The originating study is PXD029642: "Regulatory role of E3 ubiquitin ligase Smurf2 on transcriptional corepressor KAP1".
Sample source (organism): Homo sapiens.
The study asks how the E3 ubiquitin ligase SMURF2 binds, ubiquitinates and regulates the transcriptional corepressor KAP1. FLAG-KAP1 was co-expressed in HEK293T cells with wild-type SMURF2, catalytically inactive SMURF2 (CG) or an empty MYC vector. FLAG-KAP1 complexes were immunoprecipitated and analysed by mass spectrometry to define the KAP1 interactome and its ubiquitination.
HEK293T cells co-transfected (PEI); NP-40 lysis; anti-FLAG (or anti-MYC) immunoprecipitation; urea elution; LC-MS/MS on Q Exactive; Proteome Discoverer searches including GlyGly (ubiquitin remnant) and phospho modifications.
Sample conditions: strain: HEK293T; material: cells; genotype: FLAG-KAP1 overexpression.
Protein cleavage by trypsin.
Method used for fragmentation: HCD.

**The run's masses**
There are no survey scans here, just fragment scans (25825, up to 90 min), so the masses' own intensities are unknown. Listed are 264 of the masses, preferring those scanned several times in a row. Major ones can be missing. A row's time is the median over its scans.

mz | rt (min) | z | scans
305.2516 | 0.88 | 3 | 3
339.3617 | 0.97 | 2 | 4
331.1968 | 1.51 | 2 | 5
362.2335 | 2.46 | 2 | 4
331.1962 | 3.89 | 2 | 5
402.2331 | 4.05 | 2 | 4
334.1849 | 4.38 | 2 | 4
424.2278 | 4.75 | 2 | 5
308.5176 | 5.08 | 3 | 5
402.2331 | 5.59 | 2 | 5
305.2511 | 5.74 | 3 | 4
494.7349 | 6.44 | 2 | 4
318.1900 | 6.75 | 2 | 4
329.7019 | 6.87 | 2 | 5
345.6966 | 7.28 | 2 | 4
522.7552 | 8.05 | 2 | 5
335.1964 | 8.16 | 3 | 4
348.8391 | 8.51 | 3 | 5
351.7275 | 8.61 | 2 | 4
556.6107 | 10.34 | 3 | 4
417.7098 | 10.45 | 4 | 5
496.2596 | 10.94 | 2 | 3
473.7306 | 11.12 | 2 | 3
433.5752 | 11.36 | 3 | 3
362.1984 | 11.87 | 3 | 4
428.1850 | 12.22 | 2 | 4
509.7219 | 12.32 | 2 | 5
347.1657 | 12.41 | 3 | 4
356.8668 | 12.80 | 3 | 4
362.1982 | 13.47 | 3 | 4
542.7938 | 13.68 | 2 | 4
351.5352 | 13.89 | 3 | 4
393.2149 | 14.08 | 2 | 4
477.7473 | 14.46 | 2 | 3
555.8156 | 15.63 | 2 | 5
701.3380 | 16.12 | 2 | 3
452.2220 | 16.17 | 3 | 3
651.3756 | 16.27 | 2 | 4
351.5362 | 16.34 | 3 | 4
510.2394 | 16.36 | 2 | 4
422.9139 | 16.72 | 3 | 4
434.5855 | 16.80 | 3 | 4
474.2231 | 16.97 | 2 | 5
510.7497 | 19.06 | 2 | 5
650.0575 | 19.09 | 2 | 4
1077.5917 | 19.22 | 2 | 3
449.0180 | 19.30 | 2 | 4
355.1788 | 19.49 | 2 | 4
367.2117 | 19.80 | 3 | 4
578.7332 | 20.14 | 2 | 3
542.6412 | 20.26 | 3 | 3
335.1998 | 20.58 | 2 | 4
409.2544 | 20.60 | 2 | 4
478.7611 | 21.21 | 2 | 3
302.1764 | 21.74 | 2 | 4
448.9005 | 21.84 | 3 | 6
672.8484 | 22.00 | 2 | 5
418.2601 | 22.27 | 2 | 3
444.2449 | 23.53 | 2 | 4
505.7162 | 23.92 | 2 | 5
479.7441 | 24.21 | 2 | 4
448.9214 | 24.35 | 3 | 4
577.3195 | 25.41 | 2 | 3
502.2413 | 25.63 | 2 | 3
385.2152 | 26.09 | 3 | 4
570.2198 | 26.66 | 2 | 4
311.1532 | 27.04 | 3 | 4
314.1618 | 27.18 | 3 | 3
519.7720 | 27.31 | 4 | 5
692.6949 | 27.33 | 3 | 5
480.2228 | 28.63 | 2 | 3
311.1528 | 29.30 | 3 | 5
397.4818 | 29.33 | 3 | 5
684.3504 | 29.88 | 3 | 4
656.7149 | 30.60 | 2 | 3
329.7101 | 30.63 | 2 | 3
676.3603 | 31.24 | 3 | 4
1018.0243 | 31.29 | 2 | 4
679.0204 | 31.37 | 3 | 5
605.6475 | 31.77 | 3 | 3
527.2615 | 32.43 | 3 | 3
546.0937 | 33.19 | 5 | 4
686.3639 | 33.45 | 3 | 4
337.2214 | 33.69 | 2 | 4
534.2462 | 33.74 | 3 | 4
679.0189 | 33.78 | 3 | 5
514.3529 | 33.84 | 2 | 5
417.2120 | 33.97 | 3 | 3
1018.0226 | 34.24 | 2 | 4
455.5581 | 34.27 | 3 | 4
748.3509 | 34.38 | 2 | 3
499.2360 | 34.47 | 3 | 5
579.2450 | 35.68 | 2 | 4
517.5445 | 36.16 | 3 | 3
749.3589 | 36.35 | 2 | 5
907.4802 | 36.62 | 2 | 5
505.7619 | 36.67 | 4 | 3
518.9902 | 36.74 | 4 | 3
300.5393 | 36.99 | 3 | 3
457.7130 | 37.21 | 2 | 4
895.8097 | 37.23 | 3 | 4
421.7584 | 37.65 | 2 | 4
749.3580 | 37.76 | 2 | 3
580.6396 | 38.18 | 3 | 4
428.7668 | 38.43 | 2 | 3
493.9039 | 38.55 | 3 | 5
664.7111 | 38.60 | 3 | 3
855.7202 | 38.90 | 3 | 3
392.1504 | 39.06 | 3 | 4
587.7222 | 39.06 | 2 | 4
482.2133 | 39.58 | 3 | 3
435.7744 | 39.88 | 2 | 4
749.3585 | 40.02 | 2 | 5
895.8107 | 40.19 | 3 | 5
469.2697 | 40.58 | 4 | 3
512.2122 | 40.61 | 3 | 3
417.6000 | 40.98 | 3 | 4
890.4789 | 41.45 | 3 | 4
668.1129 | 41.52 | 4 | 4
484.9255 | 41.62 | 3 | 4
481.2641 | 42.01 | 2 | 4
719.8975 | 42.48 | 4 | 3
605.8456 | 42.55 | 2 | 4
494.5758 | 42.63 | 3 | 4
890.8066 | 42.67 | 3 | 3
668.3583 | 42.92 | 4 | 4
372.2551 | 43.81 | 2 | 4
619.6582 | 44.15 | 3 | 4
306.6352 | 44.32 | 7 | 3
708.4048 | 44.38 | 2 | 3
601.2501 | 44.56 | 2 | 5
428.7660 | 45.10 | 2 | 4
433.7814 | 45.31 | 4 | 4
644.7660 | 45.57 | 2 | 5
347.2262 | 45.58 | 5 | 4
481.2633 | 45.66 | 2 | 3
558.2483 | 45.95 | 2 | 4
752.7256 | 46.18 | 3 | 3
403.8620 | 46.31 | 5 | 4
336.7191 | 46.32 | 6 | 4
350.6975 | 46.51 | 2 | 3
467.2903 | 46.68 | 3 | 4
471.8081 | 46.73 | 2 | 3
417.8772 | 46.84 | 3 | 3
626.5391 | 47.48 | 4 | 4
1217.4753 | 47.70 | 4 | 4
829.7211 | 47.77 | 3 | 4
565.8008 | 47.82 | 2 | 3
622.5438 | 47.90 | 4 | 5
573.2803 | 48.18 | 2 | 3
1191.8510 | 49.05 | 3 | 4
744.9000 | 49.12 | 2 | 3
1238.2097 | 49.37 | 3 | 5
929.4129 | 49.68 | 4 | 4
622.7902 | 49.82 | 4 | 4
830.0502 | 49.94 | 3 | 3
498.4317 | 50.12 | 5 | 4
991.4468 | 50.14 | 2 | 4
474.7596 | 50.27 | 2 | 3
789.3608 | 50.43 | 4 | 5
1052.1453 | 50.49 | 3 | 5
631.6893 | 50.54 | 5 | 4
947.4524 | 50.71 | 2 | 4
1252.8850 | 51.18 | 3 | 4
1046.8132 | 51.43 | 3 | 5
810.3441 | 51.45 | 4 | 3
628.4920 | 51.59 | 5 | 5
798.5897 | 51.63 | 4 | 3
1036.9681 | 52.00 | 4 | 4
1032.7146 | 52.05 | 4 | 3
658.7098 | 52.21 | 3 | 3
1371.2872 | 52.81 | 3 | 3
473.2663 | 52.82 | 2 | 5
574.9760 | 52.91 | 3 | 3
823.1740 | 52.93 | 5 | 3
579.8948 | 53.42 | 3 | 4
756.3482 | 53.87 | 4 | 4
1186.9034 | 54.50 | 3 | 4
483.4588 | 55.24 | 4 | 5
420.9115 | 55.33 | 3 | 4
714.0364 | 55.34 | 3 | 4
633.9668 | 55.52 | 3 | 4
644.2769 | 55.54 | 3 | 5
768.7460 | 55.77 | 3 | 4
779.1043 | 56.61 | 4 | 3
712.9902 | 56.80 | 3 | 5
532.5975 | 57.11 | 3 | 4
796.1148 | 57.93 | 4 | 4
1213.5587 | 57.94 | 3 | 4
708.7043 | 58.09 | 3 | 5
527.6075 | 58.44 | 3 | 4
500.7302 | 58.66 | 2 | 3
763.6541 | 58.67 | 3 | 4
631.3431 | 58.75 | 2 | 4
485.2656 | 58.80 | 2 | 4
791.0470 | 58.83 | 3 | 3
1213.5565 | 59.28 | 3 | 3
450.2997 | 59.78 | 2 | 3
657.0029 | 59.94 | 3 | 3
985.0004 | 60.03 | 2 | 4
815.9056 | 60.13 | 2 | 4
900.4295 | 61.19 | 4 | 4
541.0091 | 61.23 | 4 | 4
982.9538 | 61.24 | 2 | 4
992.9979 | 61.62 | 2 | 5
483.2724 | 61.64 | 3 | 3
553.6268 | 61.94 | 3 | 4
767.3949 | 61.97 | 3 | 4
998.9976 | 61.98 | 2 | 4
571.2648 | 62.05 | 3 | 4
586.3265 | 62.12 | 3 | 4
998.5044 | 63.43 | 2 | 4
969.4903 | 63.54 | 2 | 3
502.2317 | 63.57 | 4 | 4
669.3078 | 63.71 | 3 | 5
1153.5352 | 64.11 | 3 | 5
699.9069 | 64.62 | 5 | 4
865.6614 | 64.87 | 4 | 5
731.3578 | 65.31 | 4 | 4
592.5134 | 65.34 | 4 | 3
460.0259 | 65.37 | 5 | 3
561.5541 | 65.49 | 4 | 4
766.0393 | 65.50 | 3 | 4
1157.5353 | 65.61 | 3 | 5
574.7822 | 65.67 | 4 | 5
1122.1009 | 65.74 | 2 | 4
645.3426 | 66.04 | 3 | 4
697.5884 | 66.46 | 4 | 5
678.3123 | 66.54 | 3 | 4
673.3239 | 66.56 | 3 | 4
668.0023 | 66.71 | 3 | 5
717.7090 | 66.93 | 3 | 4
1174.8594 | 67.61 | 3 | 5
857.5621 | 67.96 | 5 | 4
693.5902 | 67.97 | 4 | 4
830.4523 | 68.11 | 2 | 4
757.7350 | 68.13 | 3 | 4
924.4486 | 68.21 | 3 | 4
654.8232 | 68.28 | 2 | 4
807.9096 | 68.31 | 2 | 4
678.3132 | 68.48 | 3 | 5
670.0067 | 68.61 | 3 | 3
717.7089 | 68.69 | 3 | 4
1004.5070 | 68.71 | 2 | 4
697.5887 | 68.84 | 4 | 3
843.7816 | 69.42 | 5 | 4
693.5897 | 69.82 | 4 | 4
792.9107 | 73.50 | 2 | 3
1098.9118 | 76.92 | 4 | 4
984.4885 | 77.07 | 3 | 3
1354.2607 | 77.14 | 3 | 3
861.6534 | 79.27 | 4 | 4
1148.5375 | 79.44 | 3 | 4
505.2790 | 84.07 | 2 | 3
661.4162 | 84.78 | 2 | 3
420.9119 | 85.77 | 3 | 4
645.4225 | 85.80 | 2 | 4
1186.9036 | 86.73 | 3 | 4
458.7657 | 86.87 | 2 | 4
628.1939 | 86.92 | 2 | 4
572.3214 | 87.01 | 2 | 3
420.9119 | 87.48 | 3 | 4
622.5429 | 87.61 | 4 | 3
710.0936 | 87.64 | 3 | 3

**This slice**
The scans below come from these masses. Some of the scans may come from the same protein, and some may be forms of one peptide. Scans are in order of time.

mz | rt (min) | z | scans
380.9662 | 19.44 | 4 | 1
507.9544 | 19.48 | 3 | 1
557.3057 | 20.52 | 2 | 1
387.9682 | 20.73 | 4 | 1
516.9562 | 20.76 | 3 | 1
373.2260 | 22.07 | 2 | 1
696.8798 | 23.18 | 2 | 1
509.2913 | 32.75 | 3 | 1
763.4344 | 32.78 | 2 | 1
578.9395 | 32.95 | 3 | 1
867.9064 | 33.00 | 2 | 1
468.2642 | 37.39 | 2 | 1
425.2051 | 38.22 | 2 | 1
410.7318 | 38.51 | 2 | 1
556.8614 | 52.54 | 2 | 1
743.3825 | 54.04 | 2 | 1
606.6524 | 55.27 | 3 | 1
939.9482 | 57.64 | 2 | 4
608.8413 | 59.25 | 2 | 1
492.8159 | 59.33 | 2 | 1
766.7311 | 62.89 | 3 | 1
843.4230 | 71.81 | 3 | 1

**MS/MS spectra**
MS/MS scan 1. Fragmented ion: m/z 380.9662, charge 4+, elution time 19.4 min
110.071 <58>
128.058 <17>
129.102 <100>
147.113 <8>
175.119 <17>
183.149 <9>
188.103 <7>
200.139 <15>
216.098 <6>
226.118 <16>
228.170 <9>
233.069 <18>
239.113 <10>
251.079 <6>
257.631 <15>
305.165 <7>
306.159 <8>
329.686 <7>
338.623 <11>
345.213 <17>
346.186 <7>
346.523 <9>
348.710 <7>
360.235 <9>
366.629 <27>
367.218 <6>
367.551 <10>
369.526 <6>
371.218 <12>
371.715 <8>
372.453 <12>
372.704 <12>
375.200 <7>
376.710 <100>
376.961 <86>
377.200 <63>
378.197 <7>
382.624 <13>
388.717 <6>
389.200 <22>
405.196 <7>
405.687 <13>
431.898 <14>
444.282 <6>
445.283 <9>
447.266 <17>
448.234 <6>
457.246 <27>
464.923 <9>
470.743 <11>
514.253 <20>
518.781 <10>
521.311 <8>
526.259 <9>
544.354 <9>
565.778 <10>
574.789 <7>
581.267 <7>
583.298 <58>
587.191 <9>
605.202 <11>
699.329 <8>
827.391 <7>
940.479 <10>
Identified fragments: 110.071 -> imm(H) | 175.119 -> y1 | 226.118 -> int. PQ | 228.170 -> b2 | 257.631 -> y4(2+) | 306.159 -> y2 | 376.710 -> precursor-17(4+) | 376.961 -> precursor-17(4+) isotope | 377.200 -> y3 | 389.200 -> y10(3+) | 405.687 -> y7-17(2+) | 431.898 -> y11(3+) | 464.923 -> y12(3+) | 470.743 -> y8(2+) | 514.253 -> y4 | 526.259 -> y9-17(2+) | 574.789 -> y10-17(2+) | 583.298 -> y10(2+) | 699.329 -> y6 | 827.391 -> y7 | 940.479 -> y8
Assignment: KVKPQLQNAHAMR
Reliability: 0.99
Close rivals: none
Source protein: Pogo transposable element with KRAB domain (POGK, Q9P215)

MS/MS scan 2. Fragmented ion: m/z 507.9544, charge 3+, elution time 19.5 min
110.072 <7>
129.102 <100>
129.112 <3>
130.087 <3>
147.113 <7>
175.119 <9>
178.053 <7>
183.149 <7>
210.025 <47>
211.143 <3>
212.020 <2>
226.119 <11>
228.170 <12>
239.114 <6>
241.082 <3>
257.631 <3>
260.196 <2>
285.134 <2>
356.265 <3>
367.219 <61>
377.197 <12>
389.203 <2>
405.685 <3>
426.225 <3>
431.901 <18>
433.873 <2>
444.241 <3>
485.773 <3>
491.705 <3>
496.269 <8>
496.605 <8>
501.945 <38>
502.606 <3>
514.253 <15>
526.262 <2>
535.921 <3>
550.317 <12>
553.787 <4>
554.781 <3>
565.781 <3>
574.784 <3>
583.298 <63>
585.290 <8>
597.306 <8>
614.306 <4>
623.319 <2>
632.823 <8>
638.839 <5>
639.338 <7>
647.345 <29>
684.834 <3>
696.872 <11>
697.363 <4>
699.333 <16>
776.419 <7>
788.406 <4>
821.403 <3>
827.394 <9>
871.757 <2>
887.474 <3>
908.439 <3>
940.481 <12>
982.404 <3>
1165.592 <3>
Identified fragments: 110.072 -> imm(H) | 129.112 -> imm(R) | 175.119 -> y1 | 211.143 -> b2-17 | 228.170 -> b2 | 257.631 -> y4(2+) | 356.265 -> b3 | 377.197 -> y3 | 389.203 -> y10(3+) | 405.685 -> y7-17(2+) | 431.901 -> y11(3+) | 501.945 -> precursor-17(3+) | 514.253 -> y4 | 526.262 -> y9-17(2+) | 574.784 -> y10-17(2+) | 583.298 -> y10(2+) | 585.290 -> y5 | 638.839 -> y11-17(2+) | 639.338 -> y11-17(2+) isotope | 647.345 -> y11(2+) | 696.872 -> y12(2+) | 699.333 -> y6 | 827.394 -> y7 | 940.481 -> y8 | 1165.592 -> y10
Assignment: KVKPQLQNAHAMR isolated at M+1
Reliability: 0.99
Close rivals: none
Source protein: Pogo transposable element with KRAB domain (POGK, Q9P215)

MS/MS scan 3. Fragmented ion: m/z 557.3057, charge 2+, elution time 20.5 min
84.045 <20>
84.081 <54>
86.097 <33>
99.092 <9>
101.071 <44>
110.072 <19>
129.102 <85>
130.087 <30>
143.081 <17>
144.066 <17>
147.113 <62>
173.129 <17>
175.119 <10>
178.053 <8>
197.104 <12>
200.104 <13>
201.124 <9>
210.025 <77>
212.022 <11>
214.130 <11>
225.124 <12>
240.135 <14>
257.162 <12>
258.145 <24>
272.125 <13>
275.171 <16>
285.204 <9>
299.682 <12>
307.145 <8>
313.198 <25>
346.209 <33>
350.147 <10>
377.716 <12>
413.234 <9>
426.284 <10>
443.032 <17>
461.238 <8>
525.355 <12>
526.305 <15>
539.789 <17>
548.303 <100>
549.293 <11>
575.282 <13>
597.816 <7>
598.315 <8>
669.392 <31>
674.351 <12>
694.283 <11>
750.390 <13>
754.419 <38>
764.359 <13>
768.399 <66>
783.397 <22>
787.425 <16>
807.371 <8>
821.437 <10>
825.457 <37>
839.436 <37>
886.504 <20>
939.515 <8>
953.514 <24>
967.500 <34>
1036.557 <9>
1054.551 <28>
Identified fragments: 84.045 -> imm(Q-17) | 84.081 -> imm(K-17) | 86.097 -> imm(L/I) | 101.071 -> imm(Q) | 129.102 -> y1-18 | 130.087 -> y1-17 | 147.113 -> y1 | 173.129 -> a2 | 201.124 -> b2 | 257.162 -> y2-18 | 258.145 -> y2-17 | 275.171 -> y2 | 346.209 -> y3 | 548.303 -> precursor-18(2+) | 750.390 -> b6-18 | 768.399 -> b6 | 821.437 -> b7-18 | 839.436 -> b7 | 967.500 -> b8
Assignment: SIYFRTAQK
Reliability: 0.45
Close rivals: SIYRFTAQK - 0.10
These differ by one swap of neighbours.
Source protein: Mitogen-activated protein kinase-binding protein 1 (MAPKBP1, O60336), if the peptide is right

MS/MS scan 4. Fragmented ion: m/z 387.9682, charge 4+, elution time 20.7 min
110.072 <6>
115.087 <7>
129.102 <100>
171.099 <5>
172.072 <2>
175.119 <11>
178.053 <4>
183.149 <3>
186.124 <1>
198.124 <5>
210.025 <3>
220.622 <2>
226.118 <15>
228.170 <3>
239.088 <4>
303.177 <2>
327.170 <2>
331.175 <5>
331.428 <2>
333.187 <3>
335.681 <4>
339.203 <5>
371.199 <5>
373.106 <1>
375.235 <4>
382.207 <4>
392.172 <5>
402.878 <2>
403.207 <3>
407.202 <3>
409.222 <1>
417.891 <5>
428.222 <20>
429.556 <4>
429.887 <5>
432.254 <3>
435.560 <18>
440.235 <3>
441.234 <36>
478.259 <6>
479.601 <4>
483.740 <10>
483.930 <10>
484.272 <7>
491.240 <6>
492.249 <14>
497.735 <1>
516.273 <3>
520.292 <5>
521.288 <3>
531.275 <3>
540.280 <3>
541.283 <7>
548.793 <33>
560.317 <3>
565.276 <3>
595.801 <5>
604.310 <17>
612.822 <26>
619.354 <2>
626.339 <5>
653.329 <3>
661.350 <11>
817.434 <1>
Identified fragments: 110.072 -> imm(H) | 175.119 -> y1 | 198.124 -> int. PQ-28 | 226.118 -> int. PQ | 228.170 -> b2 | 327.170 -> y5-17(2+) | 331.175 -> y11(4+) | 331.428 -> y11(4+) isotope | 335.681 -> y5(2+) | 339.203 -> b6-17(2+) | 371.199 -> y6(2+) | 428.222 -> y7(2+) | 441.234 -> y11(3+) | 483.740 -> y8-17(2+) | 483.930 -> y12(3+) | 492.249 -> y8(2+) | 516.273 -> y4-17 | 540.280 -> y9-17(2+) | 548.793 -> y9(2+) | 604.310 -> y10-17(2+) | 612.822 -> y10(2+) | 653.329 -> y5-17 | 661.350 -> y11(2+)
Assignment: VKPQLQNAHAMRR
Reliability: 0.99
Close rivals: none
Source protein: Pogo transposable element with KRAB domain (POGK, Q9P215)

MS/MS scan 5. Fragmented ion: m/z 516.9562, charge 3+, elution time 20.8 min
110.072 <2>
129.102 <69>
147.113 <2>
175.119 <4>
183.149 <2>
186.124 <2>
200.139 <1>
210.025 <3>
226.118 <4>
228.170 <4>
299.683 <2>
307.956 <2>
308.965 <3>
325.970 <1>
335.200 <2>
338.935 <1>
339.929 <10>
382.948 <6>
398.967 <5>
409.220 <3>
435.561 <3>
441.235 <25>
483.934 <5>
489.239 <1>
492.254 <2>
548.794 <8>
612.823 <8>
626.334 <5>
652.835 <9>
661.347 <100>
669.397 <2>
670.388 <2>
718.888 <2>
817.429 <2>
Same neutral mass as scan 4, in a different charge state and at about the same time. The peaks in common include that scan's b2, y1, y8(2+), y9(2+), y10(2+), y11(2+), y11(3+) and y12(3+).
Identified fragments: 110.072 -> imm(H) | 175.119 -> y1 | 226.118 -> int. PQ | 228.170 -> b2 | 441.235 -> y11(3+) | 483.934 -> y12(3+) | 492.254 -> y8(2+) | 548.794 -> y9(2+) | 612.823 -> y10(2+) | 652.835 -> y11-17(2+) | 661.347 -> y11(2+)
Assignment: VKPQLQNAHAMRR
Reliability: 0.90
Close rivals: none
Source protein: Pogo transposable element with KRAB domain (POGK, Q9P215)

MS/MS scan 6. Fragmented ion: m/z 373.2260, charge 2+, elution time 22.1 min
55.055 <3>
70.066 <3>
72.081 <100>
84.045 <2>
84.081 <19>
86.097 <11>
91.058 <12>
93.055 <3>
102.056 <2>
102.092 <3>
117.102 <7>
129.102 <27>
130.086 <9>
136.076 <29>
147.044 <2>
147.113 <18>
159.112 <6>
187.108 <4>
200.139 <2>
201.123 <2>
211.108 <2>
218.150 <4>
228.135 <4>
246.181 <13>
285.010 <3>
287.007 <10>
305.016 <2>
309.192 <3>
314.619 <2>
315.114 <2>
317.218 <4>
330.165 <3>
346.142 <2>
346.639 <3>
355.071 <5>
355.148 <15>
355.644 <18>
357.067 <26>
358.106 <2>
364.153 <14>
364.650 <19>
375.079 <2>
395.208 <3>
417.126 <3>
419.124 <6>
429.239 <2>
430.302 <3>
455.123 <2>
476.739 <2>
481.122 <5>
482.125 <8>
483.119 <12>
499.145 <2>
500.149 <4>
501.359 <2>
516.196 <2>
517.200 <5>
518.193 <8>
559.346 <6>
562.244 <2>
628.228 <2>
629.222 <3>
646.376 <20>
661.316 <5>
Identified fragments: 72.081 -> imm(V) | 84.045 -> imm(E-18) | 84.081 -> imm(K-17) | 86.097 -> imm(L/I) | 102.056 -> imm(E) | 129.102 -> y1-18 | 130.086 -> y1-17 | 147.113 -> y1 | 159.112 -> a2 | 187.108 -> b2 | 200.139 -> y2-18 | 201.123 -> y2-17 | 218.150 -> y2 | 317.218 -> y3 | 330.165 -> int. SEI | 429.239 -> b4 | 430.302 -> y4 | 559.346 -> y5 | 646.376 -> y6
Assignment: VSEIVAK
Reliability: 0.99
Close rivals: none
Source protein: Heat shock 70 kDa protein 4L (HSPA4L, O95757)

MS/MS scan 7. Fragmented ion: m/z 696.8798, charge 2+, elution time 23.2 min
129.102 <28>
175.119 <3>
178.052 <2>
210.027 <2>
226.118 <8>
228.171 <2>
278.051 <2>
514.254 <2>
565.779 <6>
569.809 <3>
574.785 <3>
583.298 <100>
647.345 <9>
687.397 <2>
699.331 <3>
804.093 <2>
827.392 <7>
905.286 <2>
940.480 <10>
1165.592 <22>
Relative to scan 1, the neutral mass is about 128.09 Da lighter. The peaks in common include that scan's y1, y4, y6, y7, y8 and y10(2+).
Identified fragments: 175.119 -> y1 | 226.118 -> int. PQ | 228.171 -> b2 | 514.254 -> y4 | 574.785 -> y10-17(2+) | 583.298 -> y10(2+) | 647.345 -> y11(2+) | 699.331 -> y6 | 827.392 -> y7 | 940.480 -> y8 | 1165.592 -> y10
Assignment: VKPQLQNAHAMR
Reliability: 0.99
Close rivals: none
Source protein: Pogo transposable element with KRAB domain (POGK, Q9P215)

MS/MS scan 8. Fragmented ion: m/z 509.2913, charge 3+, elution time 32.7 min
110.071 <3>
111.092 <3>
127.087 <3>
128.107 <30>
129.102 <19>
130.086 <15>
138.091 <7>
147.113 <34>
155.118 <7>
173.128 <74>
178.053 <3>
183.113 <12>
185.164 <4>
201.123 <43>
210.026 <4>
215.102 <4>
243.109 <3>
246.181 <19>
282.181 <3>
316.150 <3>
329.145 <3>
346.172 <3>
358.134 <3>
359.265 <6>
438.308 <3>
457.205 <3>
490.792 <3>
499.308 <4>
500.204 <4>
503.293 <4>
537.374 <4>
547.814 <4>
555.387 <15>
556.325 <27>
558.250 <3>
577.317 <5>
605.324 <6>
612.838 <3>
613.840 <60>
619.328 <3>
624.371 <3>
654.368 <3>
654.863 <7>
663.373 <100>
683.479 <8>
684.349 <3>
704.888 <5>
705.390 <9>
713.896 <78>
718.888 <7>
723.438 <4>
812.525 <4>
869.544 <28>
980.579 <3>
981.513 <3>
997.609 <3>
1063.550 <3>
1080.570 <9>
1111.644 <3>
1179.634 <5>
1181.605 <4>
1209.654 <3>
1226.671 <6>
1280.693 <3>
Identified fragments: 129.102 -> y1-18 | 130.086 -> y1-17 | 147.113 -> y1 | 173.128 -> a2 | 183.113 -> b2-18 | 201.123 -> b2 | 215.102 -> int. VD | 243.109 -> int. NQ | 246.181 -> y2 | 282.181 -> b3-18 | 316.150 -> int. TVD | 329.145 -> int. VDN | 358.134 -> int. DNQ | 359.265 -> y3 | 438.308 -> int. KPVL | 457.205 -> int. VDNQ | 490.792 -> y9-17(2+) | 499.308 -> y9(2+) | 547.814 -> y10-17(2+) | 555.387 -> y5 | 556.325 -> y10(2+) | 605.324 -> y11-17(2+) | 613.840 -> y11(2+) | 654.368 -> y12-18(2+) | 654.863 -> y12-17(2+) | 663.373 -> y12(2+) | 683.479 -> y6 | 704.888 -> y13-18(2+) | 705.390 -> y13-17(2+) | 713.896 -> y13(2+) | 812.525 -> y7 | 869.544 -> y8 | 980.579 -> y9-17 | 997.609 -> y9 | 1111.644 -> y10 | 1209.654 -> y11-17 | 1226.671 -> y11 | 1280.693 -> b12
Assignment: VTVDNQGEKPVLVK
Reliability: 0.99
Close rivals: none
Source protein: Pogo transposable element with KRAB domain (POGK, Q9P215)

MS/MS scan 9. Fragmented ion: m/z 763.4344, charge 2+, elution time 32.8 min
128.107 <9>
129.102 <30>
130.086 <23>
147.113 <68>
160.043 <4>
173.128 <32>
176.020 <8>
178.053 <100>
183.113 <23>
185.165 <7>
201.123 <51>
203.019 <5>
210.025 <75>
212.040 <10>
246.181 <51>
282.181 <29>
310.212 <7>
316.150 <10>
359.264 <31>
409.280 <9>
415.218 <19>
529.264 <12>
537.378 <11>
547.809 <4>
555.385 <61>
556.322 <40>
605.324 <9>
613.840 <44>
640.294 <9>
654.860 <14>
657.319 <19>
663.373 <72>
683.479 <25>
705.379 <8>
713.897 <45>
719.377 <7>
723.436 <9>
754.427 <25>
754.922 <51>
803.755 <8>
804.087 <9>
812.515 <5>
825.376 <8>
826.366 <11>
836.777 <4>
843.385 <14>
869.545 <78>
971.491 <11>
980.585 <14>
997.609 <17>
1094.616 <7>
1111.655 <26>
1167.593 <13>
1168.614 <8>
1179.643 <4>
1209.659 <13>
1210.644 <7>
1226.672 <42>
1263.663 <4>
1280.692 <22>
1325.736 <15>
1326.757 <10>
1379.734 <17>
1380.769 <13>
Same neutral mass as scan 8, at another charge and at about the same time. Shared peaks include that scan's y8, y9, y10, y10(2+), y11, y11(2+), y12(2+) and y13(2+).
Identified fragments: 129.102 -> y1-18 | 130.086 -> y1-17 | 147.113 -> y1 | 173.128 -> a2 | 183.113 -> b2-18 | 201.123 -> b2 | 246.181 -> y2 | 282.181 -> b3-18 | 310.212 -> int. PVL | 316.150 -> int. TVD | 359.264 -> y3 | 409.280 -> int. PVLV | 415.218 -> b4 | 529.264 -> b5 | 547.809 -> y10-17(2+) | 555.385 -> y5 | 556.322 -> y10(2+) | 605.324 -> y11-17(2+) | 613.840 -> y11(2+) | 640.294 -> b6-17 | 654.860 -> y12-17(2+) | 657.319 -> b6 | 663.373 -> y12(2+) | 683.479 -> y6 | 705.379 -> y13-17(2+) | 713.897 -> y13(2+) | 754.427 -> precursor-18(2+) | 754.922 -> precursor-17(2+) | 812.515 -> y7 | 825.376 -> b8-18 | 843.385 -> b8 | 869.545 -> y8 | 980.585 -> y9-17 | 997.609 -> y9 | 1094.616 -> y10-17 | 1111.655 -> y10 | 1167.593 -> b11 | 1226.672 -> y11 | 1263.663 -> b12-17 | 1280.692 -> b12 | 1325.736 -> y12
Assignment: VTVDNQGEKPVLVK
Reliability: 0.99
Close rivals: none
Source protein: Pogo transposable element with KRAB domain (POGK, Q9P215)

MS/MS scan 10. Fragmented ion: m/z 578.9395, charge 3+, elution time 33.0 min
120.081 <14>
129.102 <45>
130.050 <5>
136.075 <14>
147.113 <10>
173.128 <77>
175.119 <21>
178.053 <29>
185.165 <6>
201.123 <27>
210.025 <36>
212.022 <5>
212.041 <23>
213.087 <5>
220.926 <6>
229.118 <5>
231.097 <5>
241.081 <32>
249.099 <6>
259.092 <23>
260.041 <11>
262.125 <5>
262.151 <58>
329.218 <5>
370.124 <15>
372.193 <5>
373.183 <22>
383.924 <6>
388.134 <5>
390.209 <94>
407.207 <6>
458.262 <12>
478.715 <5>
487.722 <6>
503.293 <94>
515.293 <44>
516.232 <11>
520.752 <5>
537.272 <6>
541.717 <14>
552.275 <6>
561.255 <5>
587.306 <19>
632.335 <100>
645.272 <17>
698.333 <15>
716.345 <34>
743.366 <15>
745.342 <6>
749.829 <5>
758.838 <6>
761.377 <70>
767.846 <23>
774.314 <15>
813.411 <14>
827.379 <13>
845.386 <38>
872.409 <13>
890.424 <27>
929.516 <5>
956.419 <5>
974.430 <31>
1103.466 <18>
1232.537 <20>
Identified fragments: 173.128 -> a2 | 175.119 -> y1 | 201.123 -> b2 | 231.097 -> int. EE-28 | 241.081 -> int. EE-18 | 259.092 -> int. EE | 262.151 -> y2 | 329.218 -> b3 | 370.124 -> int. EEE-18 | 373.183 -> y3-17 | 388.134 -> int. EEE | 390.209 -> y3 | 458.262 -> b4 | 478.715 -> b8-18(2+) | 487.722 -> b8(2+) | 503.293 -> y4 | 516.232 -> int. KEEE | 587.306 -> b5 | 632.335 -> y5 | 698.333 -> b6-18 | 716.345 -> b6 | 743.366 -> y6-18 | 758.838 -> y12-18(2+) | 761.377 -> y6 | 767.846 -> y12(2+) | 827.379 -> b7-18 | 845.386 -> b7 | 872.409 -> y7-18 | 890.424 -> y7 | 956.419 -> b8-18 | 974.430 -> b8 | 1103.466 -> b9
Assignment: SLKEEEEEEEIQSR
Reliability: 0.99
Close rivals: none
Source protein: Pogo transposable element with KRAB domain (POGK, Q9P215)

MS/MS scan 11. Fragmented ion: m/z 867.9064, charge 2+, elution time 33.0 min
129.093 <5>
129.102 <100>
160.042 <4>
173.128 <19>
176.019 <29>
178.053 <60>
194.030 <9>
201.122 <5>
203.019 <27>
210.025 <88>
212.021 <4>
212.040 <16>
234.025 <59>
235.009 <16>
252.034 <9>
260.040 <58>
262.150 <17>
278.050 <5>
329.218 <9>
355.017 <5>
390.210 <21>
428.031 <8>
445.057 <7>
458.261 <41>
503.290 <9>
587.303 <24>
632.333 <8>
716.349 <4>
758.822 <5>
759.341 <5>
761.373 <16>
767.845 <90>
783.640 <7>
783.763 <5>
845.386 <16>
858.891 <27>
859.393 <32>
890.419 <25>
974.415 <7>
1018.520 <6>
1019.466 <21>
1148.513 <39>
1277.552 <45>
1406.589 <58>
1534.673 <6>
Same neutral mass as scan 10, at another charge and at about the same time. Recurring here: that scan's b8, y2, y3, y4, y5, y6, y7 and y12(2+).
Identified fragments: 173.128 -> a2 | 201.122 -> b2 | 262.150 -> y2 | 329.218 -> b3 | 390.210 -> y3 | 458.261 -> b4 | 503.290 -> y4 | 587.303 -> b5 | 632.333 -> y5 | 716.349 -> b6 | 759.341 -> y12-17(2+) | 761.373 -> y6 | 767.845 -> y12(2+) | 845.386 -> b7 | 858.891 -> precursor-18(2+) | 859.393 -> precursor-17(2+) | 890.419 -> y7 | 974.415 -> b8 | 1019.466 -> y8 | 1148.513 -> y9 | 1277.552 -> y10 | 1406.589 -> y11 | 1534.673 -> y12
Assignment: SLKEEEEEEEIQSR
Reliability: 0.99
Close rivals: none
Source protein: Pogo transposable element with KRAB domain (POGK, Q9P215)

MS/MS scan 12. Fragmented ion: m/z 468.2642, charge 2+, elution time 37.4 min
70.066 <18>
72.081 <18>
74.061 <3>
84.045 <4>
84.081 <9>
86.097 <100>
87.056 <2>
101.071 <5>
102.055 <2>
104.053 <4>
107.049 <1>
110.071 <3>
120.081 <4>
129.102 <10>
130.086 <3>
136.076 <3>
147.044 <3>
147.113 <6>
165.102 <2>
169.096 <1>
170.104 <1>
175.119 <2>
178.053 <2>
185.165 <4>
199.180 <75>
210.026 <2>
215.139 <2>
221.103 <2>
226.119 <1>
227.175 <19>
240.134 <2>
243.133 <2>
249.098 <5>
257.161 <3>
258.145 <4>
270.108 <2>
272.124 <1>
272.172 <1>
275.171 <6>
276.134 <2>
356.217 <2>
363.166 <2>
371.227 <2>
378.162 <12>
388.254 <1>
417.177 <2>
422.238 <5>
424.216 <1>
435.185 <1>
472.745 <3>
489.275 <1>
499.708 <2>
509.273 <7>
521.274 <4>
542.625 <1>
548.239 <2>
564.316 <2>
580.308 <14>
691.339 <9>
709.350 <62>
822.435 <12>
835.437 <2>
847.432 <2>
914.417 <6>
Identified fragments: 84.045 -> imm(E-18) | 84.081 -> imm(K-17) | 86.097 -> imm(L/I) | 101.071 -> imm(Q) | 102.055 -> imm(E) | 120.081 -> imm(F) | 129.102 -> y1-18 | 130.086 -> y1-17 | 147.113 -> y1 | 199.180 -> a2 | 215.139 -> int. IE-28 | 227.175 -> b2 | 243.133 -> int. IE | 257.161 -> y2-18 | 258.145 -> y2-17 | 275.171 -> y2 | 276.134 -> int. FQ | 356.217 -> b3 | 363.166 -> int. SFQ | 422.238 -> y3 | 435.185 -> int. EASF | 509.273 -> y4 | 580.308 -> y5 | 691.339 -> y6-18 | 709.350 -> y6 | 822.435 -> y7
Assignment: LIEASFQK
Reliability: 0.99
Close rivals: none
Source protein: KRAB domain-containing protein 5 (KRBOX5, Q7Z2F6)

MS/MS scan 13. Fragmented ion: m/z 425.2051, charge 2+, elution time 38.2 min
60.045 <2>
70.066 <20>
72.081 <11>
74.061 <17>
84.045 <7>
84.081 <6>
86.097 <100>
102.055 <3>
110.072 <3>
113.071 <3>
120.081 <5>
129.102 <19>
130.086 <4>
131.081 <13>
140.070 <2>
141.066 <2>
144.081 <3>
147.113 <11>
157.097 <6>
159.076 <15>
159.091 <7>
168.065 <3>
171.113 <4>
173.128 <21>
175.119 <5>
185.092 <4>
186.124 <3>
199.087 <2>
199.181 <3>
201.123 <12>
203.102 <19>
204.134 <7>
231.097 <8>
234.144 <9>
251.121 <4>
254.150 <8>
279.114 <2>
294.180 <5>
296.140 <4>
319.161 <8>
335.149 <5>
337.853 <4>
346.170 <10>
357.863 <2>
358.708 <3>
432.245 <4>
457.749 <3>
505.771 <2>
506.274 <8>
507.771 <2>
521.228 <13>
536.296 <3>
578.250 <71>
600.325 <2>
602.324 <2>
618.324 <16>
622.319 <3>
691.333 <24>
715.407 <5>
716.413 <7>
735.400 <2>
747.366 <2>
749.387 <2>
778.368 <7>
Identified fragments: 60.045 -> imm(S) | 86.097 -> imm(L/I) | 131.081 -> a2 | 141.066 -> b2-18 | 159.076 -> b2 | 159.091 -> imm(W) | 171.113 -> int. LG | 173.128 -> int. SL-28 | 175.119 -> y1 | 201.123 -> int. SL | 254.150 -> b3-18 | 335.149 -> y2 | 346.170 -> y5(2+) | 521.228 -> y3 | 578.250 -> y4 | 691.333 -> y5 | 778.368 -> y6
Assignment: ASLGWC[+57.0215]R
Reliability: 0.99
Close rivals: none
Source protein: Pogo transposable element with KRAB domain (POGK, Q9P215)

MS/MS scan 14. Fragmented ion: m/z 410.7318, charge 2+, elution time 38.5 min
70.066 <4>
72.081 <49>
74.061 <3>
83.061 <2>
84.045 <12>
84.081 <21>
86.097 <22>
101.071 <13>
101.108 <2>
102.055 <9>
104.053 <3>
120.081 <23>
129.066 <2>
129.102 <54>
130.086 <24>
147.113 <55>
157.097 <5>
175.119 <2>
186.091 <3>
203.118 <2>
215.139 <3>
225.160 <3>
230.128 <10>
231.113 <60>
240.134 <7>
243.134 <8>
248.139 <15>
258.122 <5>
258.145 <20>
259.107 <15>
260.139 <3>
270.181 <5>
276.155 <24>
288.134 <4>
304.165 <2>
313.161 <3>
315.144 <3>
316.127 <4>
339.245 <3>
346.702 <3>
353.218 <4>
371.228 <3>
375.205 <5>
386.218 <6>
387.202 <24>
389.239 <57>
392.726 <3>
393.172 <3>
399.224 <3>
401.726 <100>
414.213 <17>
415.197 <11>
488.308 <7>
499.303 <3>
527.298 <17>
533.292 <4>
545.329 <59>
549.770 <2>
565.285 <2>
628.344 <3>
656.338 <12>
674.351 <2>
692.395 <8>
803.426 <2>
Identified fragments: 72.081 -> imm(V) | 84.045 -> imm(E-18) | 84.081 -> imm(K-17) | 86.097 -> imm(L/I) | 101.071 -> a1 | 101.108 -> imm(K) | 102.055 -> imm(E) | 120.081 -> imm(F) | 129.102 -> y1-18 | 130.086 -> y1-17 | 147.113 -> y1 | 157.097 -> int. GV | 215.139 -> int. LE-28 | 243.134 -> int. LE | 248.139 -> a2 | 258.122 -> b2-18 | 258.145 -> y2-18 | 259.107 -> b2-17 | 270.181 -> int. GVL | 276.155 -> y2 | 304.165 -> int. FGV | 315.144 -> b3-18 | 316.127 -> b3-17 | 346.702 -> y6(2+) | 371.228 -> y3-18 | 389.239 -> y3 | 399.224 -> int. GVLE | 401.726 -> precursor-18(2+) | 414.213 -> b4-18 | 415.197 -> b4-17 | 488.308 -> y4 | 527.298 -> b5-18 | 545.329 -> y5 | 656.338 -> b6-18 | 674.351 -> b6 | 692.395 -> y6
Assignment: QFGVLEK
Reliability: 0.99
Close rivals: none
Source protein: Pogo transposable element with KRAB domain (POGK, Q9P215)

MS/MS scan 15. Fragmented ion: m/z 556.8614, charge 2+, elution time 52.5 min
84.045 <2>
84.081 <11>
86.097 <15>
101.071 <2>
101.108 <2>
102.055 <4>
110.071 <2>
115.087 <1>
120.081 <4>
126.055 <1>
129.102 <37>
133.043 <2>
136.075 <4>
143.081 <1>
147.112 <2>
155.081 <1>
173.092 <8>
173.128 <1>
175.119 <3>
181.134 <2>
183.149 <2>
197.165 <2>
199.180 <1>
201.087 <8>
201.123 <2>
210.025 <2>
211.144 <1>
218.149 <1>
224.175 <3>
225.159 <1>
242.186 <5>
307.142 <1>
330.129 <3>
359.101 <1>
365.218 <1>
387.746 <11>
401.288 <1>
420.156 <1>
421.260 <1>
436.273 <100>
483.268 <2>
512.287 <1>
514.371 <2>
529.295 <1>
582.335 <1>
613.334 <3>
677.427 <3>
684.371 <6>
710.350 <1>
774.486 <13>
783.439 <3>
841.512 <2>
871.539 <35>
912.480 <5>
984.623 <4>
Identified fragments: 84.081 -> imm(K-17) | 86.097 -> imm(L/I) | 101.108 -> a1 | 136.075 -> imm(Y) | 175.119 -> y1 | 183.149 -> int. LP-28 | 211.144 -> int. LP | 224.175 -> b2-18 | 225.159 -> b2-17 | 242.186 -> b2 | 387.746 -> y6(2+) | 401.288 -> y3 | 436.273 -> y7(2+) | 514.371 -> y4 | 677.427 -> y5 | 774.486 -> y6 | 871.539 -> y7 | 984.623 -> y8
Assignment: KLPPYIILR
Reliability: 0.99
Close rivals: none
Source protein: Pogo transposable element with KRAB domain (POGK, Q9P215)

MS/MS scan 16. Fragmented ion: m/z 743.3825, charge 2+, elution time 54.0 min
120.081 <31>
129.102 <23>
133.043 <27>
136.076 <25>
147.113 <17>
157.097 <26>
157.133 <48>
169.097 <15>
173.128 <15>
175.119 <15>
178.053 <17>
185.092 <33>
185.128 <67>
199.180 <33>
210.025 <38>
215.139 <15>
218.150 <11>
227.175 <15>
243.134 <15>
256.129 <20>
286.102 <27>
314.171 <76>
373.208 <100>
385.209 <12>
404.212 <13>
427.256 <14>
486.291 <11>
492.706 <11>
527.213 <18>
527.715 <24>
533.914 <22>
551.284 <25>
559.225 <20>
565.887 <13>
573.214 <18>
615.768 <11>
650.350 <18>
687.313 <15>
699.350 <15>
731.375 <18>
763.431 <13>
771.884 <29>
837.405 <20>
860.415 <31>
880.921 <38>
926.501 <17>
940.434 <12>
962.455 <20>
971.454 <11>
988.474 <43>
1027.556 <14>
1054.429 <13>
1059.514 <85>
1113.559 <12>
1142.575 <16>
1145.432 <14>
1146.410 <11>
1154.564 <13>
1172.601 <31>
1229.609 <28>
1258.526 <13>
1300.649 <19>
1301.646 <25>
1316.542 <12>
Identified fragments: 129.102 -> y1-18 | 147.113 -> y1 | 157.133 -> a2 | 185.128 -> b2 | 314.171 -> b3 | 373.208 -> y3 | 427.256 -> b4 | 486.291 -> y4 | 699.350 -> y12-17(2+) | 731.375 -> y6 | 860.415 -> y7 | 971.454 -> y8-17 | 988.474 -> y8 | 1059.514 -> y9 | 1113.559 -> b10 | 1172.601 -> y10 | 1301.646 -> y11
Assignment: ALEIAQEMNIPEK
Reliability: 0.99
Close rivals: none
Source protein: Pogo transposable element with KRAB domain (POGK, Q9P215)

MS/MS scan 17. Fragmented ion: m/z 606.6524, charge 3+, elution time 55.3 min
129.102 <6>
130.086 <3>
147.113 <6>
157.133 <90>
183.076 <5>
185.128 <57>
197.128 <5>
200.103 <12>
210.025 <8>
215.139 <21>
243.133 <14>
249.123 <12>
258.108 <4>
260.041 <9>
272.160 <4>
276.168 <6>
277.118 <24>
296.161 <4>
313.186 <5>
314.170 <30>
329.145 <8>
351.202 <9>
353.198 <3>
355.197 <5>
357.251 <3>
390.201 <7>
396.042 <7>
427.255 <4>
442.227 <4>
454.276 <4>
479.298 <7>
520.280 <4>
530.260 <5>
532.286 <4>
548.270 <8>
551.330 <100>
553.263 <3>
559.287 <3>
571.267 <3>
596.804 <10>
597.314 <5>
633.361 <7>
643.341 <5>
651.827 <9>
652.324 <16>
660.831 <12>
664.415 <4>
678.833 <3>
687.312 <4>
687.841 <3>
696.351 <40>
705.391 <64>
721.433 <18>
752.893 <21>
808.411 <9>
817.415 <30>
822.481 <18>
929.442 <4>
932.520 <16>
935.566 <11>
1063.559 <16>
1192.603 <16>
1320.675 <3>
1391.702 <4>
Relative to scan 16, the neutral mass is about 332.18 Da heavier. Recurring here: scan 16's b2, b3, b4 and y1. Moved by the same mass: that scan's y3 to 705.391 (y6 here), y6 to 1063.559 (y9 here), y7 to 1192.603 (y10 here), y9 to 1391.702 (y12 here).
Identified fragments: 129.102 -> y1-18 | 130.086 -> y1-17 | 147.113 -> y1 | 157.133 -> a2 | 185.128 -> b2 | 200.103 -> int. AQ | 215.139 -> int. LE-28 | 243.133 -> int. LE | 258.108 -> int. QE | 276.168 -> y2-18 | 296.161 -> b3-18 | 313.186 -> int. IAQ | 314.170 -> b3 | 329.145 -> int. AQE | 351.202 -> y3 | 353.198 -> y6(2+) | 355.197 -> int. PEK | 427.255 -> b4 | 442.227 -> int. EIAQ | 479.298 -> y4 | 532.286 -> y9(2+) | 559.287 -> int. PEKGF | 596.804 -> y10(2+) | 651.827 -> y11-18(2+) | 652.324 -> y11-17(2+) | 660.831 -> y11(2+) | 687.841 -> y12-17(2+) | 696.351 -> y12(2+) | 705.391 -> y6 | 752.893 -> y13(2+) | 808.411 -> y14-18(2+) | 817.415 -> y14(2+) | 932.520 -> y8 | 1063.559 -> y9 | 1192.603 -> y10 | 1391.702 -> y12
Assignment: ALEIAQEMNIPEKGFK
Reliability: 0.99
Close rivals: none
Source protein: Pogo transposable element with KRAB domain (POGK, Q9P215)

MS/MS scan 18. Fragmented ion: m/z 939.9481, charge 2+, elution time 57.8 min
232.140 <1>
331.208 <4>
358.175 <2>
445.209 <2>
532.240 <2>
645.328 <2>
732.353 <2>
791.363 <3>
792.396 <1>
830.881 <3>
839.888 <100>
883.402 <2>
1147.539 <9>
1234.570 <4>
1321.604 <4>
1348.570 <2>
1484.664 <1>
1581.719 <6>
Identified fragments: none made
Assignment: unidentified

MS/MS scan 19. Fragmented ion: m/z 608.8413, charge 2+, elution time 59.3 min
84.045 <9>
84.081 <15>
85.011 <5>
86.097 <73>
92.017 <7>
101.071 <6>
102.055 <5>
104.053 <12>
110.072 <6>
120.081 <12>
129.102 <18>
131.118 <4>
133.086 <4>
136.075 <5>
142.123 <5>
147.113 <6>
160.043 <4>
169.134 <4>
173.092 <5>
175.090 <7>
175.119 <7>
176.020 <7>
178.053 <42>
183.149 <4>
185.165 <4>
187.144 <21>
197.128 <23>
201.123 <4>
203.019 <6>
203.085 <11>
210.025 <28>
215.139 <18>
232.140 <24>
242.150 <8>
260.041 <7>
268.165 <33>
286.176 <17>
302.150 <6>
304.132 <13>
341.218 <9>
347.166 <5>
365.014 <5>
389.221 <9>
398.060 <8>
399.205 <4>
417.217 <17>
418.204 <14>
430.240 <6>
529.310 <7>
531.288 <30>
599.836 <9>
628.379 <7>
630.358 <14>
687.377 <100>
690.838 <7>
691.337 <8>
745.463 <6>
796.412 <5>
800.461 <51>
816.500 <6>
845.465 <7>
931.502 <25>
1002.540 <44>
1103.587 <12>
Identified fragments: 86.097 -> imm(L/I) | 104.053 -> imm(M) | 173.092 -> int. TA | 175.090 -> int. AM-28 | 175.119 -> y1 | 187.144 -> a2 | 197.128 -> b2-18 | 203.085 -> int. AM | 215.139 -> b2 | 232.140 -> y2 | 268.165 -> b3-18 | 286.176 -> b3 | 304.132 -> int. TAM | 341.218 -> int. GVLA | 347.166 -> y3 | 389.221 -> a4 | 399.205 -> b4-18 | 417.217 -> b4 | 418.204 -> y4 | 531.288 -> y5 | 599.836 -> precursor-18(2+) | 630.358 -> y6 | 687.377 -> y7 | 800.461 -> y8 | 931.502 -> y9 | 1002.540 -> y10 | 1103.587 -> y11
Assignment: ITAMLGVLADGR
Reliability: 0.99
Close rivals: none
Source protein: Pogo transposable element with KRAB domain (POGK, Q9P215)

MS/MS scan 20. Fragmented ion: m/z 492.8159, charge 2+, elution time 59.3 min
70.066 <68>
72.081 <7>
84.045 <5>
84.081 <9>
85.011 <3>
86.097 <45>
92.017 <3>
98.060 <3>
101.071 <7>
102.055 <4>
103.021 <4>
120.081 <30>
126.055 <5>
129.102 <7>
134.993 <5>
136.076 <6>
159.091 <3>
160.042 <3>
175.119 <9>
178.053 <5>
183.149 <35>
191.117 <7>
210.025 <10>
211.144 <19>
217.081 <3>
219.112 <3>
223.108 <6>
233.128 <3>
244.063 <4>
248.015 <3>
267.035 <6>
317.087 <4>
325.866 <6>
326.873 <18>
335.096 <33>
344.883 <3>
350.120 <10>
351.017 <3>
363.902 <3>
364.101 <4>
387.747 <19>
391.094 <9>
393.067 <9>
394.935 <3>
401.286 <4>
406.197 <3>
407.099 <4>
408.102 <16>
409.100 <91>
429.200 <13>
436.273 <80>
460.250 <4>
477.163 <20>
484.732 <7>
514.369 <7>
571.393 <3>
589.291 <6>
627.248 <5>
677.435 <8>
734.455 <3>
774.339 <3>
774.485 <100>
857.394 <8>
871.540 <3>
Relative to scan 15, this peptide measures about 128.09 Da lighter. Shared peaks include scan 15's y1, y3, y4, y5, y6, y6(2+), y7 and y7(2+).
Identified fragments: 70.066 -> imm(P) | 86.097 -> imm(L/I) | 136.076 -> imm(Y) | 175.119 -> y1 | 183.149 -> a2 | 211.144 -> b2 | 387.747 -> y6(2+) | 401.286 -> y3 | 436.273 -> y7(2+) | 514.369 -> y4 | 677.435 -> y5 | 774.485 -> y6 | 871.540 -> y7
Assignment: LPPYIILR
Reliability: 0.99
Close rivals: none
Source protein: Pogo transposable element with KRAB domain (POGK, Q9P215)

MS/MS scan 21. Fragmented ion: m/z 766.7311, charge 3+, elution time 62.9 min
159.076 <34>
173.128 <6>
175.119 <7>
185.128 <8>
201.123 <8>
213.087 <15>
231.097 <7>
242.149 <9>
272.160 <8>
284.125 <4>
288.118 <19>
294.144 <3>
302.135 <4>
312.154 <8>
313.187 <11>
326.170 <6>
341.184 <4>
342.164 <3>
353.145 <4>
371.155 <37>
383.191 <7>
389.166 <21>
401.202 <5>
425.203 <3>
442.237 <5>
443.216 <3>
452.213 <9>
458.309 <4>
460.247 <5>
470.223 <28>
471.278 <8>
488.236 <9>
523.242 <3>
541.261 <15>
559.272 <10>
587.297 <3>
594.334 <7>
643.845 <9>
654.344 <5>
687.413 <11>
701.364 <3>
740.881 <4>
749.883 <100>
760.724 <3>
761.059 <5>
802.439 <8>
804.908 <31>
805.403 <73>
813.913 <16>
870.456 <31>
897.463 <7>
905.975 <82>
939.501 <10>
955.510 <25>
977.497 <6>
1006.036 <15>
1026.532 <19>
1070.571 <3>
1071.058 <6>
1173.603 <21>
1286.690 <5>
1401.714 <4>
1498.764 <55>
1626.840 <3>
Identified fragments: 159.076 -> b2 | 173.128 -> int. TV-28 | 175.119 -> y1 | 185.128 -> int. AI | 201.123 -> int. TV | 213.087 -> int. PD | 231.097 -> int. ET | 242.149 -> int. IQ | 272.160 -> int. TVA | 284.125 -> int. AET-18 | 288.118 -> b3 | 302.135 -> int. AET | 313.187 -> int. AIQ | 326.170 -> int. PDI | 371.155 -> b4-18 | 389.166 -> b4 | 401.202 -> int. AETV | 458.309 -> y4 | 470.223 -> b5-18 | 488.236 -> b5 | 541.261 -> b6-18 | 559.272 -> b6 | 587.297 -> y10(2+) | 643.845 -> y11(2+) | 654.344 -> b7-18 | 687.413 -> y6 | 701.364 -> y12(2+) | 740.881 -> y13-18(2+) | 749.883 -> y13(2+) | 760.724 -> precursor-18(3+) | 761.059 -> precursor-17(3+) | 802.439 -> y7 | 804.908 -> y14-18(2+) | 805.403 -> y14-17(2+) | 813.913 -> y14(2+) | 870.456 -> y15(2+) | 897.463 -> b9 | 905.975 -> y16(2+) | 939.501 -> y8 | 955.510 -> y17(2+) | 1006.036 -> y18(2+) | 1026.532 -> y9 | 1173.603 -> y10 | 1286.690 -> y11 | 1401.714 -> y12 | 1498.764 -> y13
Assignment: SAETVAIQPDIFSHDTQGLLR
Reliability: 0.99
Close rivals: none
Source protein: KRAB domain-containing protein 5 (KRBOX5, Q7Z2F6)

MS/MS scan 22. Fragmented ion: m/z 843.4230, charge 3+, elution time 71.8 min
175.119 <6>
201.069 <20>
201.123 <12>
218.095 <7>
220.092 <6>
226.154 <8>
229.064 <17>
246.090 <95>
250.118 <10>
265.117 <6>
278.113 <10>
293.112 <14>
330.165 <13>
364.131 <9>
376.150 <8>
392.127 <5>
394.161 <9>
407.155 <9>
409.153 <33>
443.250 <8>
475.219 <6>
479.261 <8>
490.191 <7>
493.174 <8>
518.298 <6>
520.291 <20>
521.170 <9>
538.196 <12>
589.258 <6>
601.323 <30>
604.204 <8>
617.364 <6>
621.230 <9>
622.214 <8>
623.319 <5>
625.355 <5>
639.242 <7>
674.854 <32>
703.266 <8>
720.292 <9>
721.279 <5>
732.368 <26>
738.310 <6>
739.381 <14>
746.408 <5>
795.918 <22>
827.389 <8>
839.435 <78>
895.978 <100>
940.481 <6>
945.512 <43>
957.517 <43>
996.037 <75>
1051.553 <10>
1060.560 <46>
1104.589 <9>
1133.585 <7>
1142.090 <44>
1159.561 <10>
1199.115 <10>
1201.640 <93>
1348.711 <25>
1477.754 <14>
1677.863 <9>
Identified fragments: 175.119 -> y1 | 201.123 -> int. TV | 218.095 -> a2 | 226.154 -> int. PK | 229.064 -> b2-17 | 246.090 -> b2 | 250.118 -> int. NY-28 | 265.117 -> int. YE-28 | 278.113 -> int. NY | 293.112 -> int. YE | 330.165 -> int. ETV | 376.150 -> int. YET-18 | 392.127 -> b3-17 | 394.161 -> int. YET | 407.155 -> int. NYE | 409.153 -> b3 | 443.250 -> int. ETVL | 479.261 -> y8(2+) | 520.291 -> y4 | 521.170 -> b4-17 | 538.196 -> b4 | 601.323 -> y10(2+) | 621.230 -> b5-18 | 622.214 -> b5-17 | 639.242 -> b5 | 674.854 -> y11(2+) | 721.279 -> b6-17 | 732.368 -> y6 | 738.310 -> b6 | 739.381 -> y12(2+) | 795.918 -> y13(2+) | 839.435 -> y14(2+) | 895.978 -> y15(2+) | 940.481 -> y8-17 | 945.512 -> y16(2+) | 957.517 -> y8 | 996.037 -> y17(2+) | 1051.553 -> y18-18(2+) | 1060.560 -> y18(2+) | 1104.589 -> y9 | 1133.585 -> y19-17(2+) | 1142.090 -> y19(2+) | 1199.115 -> y20(2+) | 1201.640 -> y10 | 1348.711 -> y11 | 1477.754 -> y12 | 1677.863 -> y14
Assignment: MNYETVLSLEFPFPKPDMITR
Reliability: 0.99
Close rivals: none
Source protein: Pogo transposable element with KRAB domain (POGK, Q9P215)

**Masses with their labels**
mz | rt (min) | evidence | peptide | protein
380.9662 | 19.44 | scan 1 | KVKPQLQNAHAMR | POGK
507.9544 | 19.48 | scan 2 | KVKPQLQNAHAMR isolated at M+1 | POGK
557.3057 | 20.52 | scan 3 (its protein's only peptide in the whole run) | SIYFRTAQK (only a guess) | MAPKBP1, if the peptide is right (rests on one peptide)
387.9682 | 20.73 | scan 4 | VKPQLQNAHAMRR | POGK
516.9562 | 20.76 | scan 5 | VKPQLQNAHAMRR | POGK
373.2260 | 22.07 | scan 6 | VSEIVAK | HSPA4L
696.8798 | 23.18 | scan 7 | VKPQLQNAHAMR | POGK
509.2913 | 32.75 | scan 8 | VTVDNQGEKPVLVK | POGK
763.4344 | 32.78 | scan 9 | VTVDNQGEKPVLVK | POGK
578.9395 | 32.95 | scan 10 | SLKEEEEEEEIQSR | POGK
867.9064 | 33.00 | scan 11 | SLKEEEEEEEIQSR | POGK
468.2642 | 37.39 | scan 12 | LIEASFQK | KRBOX5
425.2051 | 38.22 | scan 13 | ASLGWC[+57.0215]R | POGK
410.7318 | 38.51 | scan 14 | QFGVLEK | POGK
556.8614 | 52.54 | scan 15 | KLPPYIILR | POGK
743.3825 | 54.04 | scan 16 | ALEIAQEMNIPEK | POGK
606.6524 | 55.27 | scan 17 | ALEIAQEMNIPEKGFK | POGK
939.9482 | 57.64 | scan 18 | not assigned | -
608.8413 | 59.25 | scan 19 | ITAMLGVLADGR | POGK
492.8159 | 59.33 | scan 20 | LPPYIILR | POGK
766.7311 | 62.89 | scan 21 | SAETVAIQPDIFSHDTQGLLR | KRBOX5
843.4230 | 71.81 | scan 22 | MNYETVLSLEFPFPKPDMITR | POGK

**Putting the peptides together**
- Scans 1, 2, 4, 5, 7, 8, 9, 10, 11, 13, 14, 15, 16, 17, 19, 20 and 22: 13 peptides of Pogo transposable element with KRAB domain (POGK, Q9P215). These scans cover residues 11-24, 78-98, 223-229, 236-249, 289-311, 376-389 and 398-418 of its 609 residues.
- Scans 12 and 21: 2 peptides of KRAB domain-containing protein 5 (KRBOX5, Q7Z2F6). These scans cover residues 67-87 and 90-97 of its 126 residues.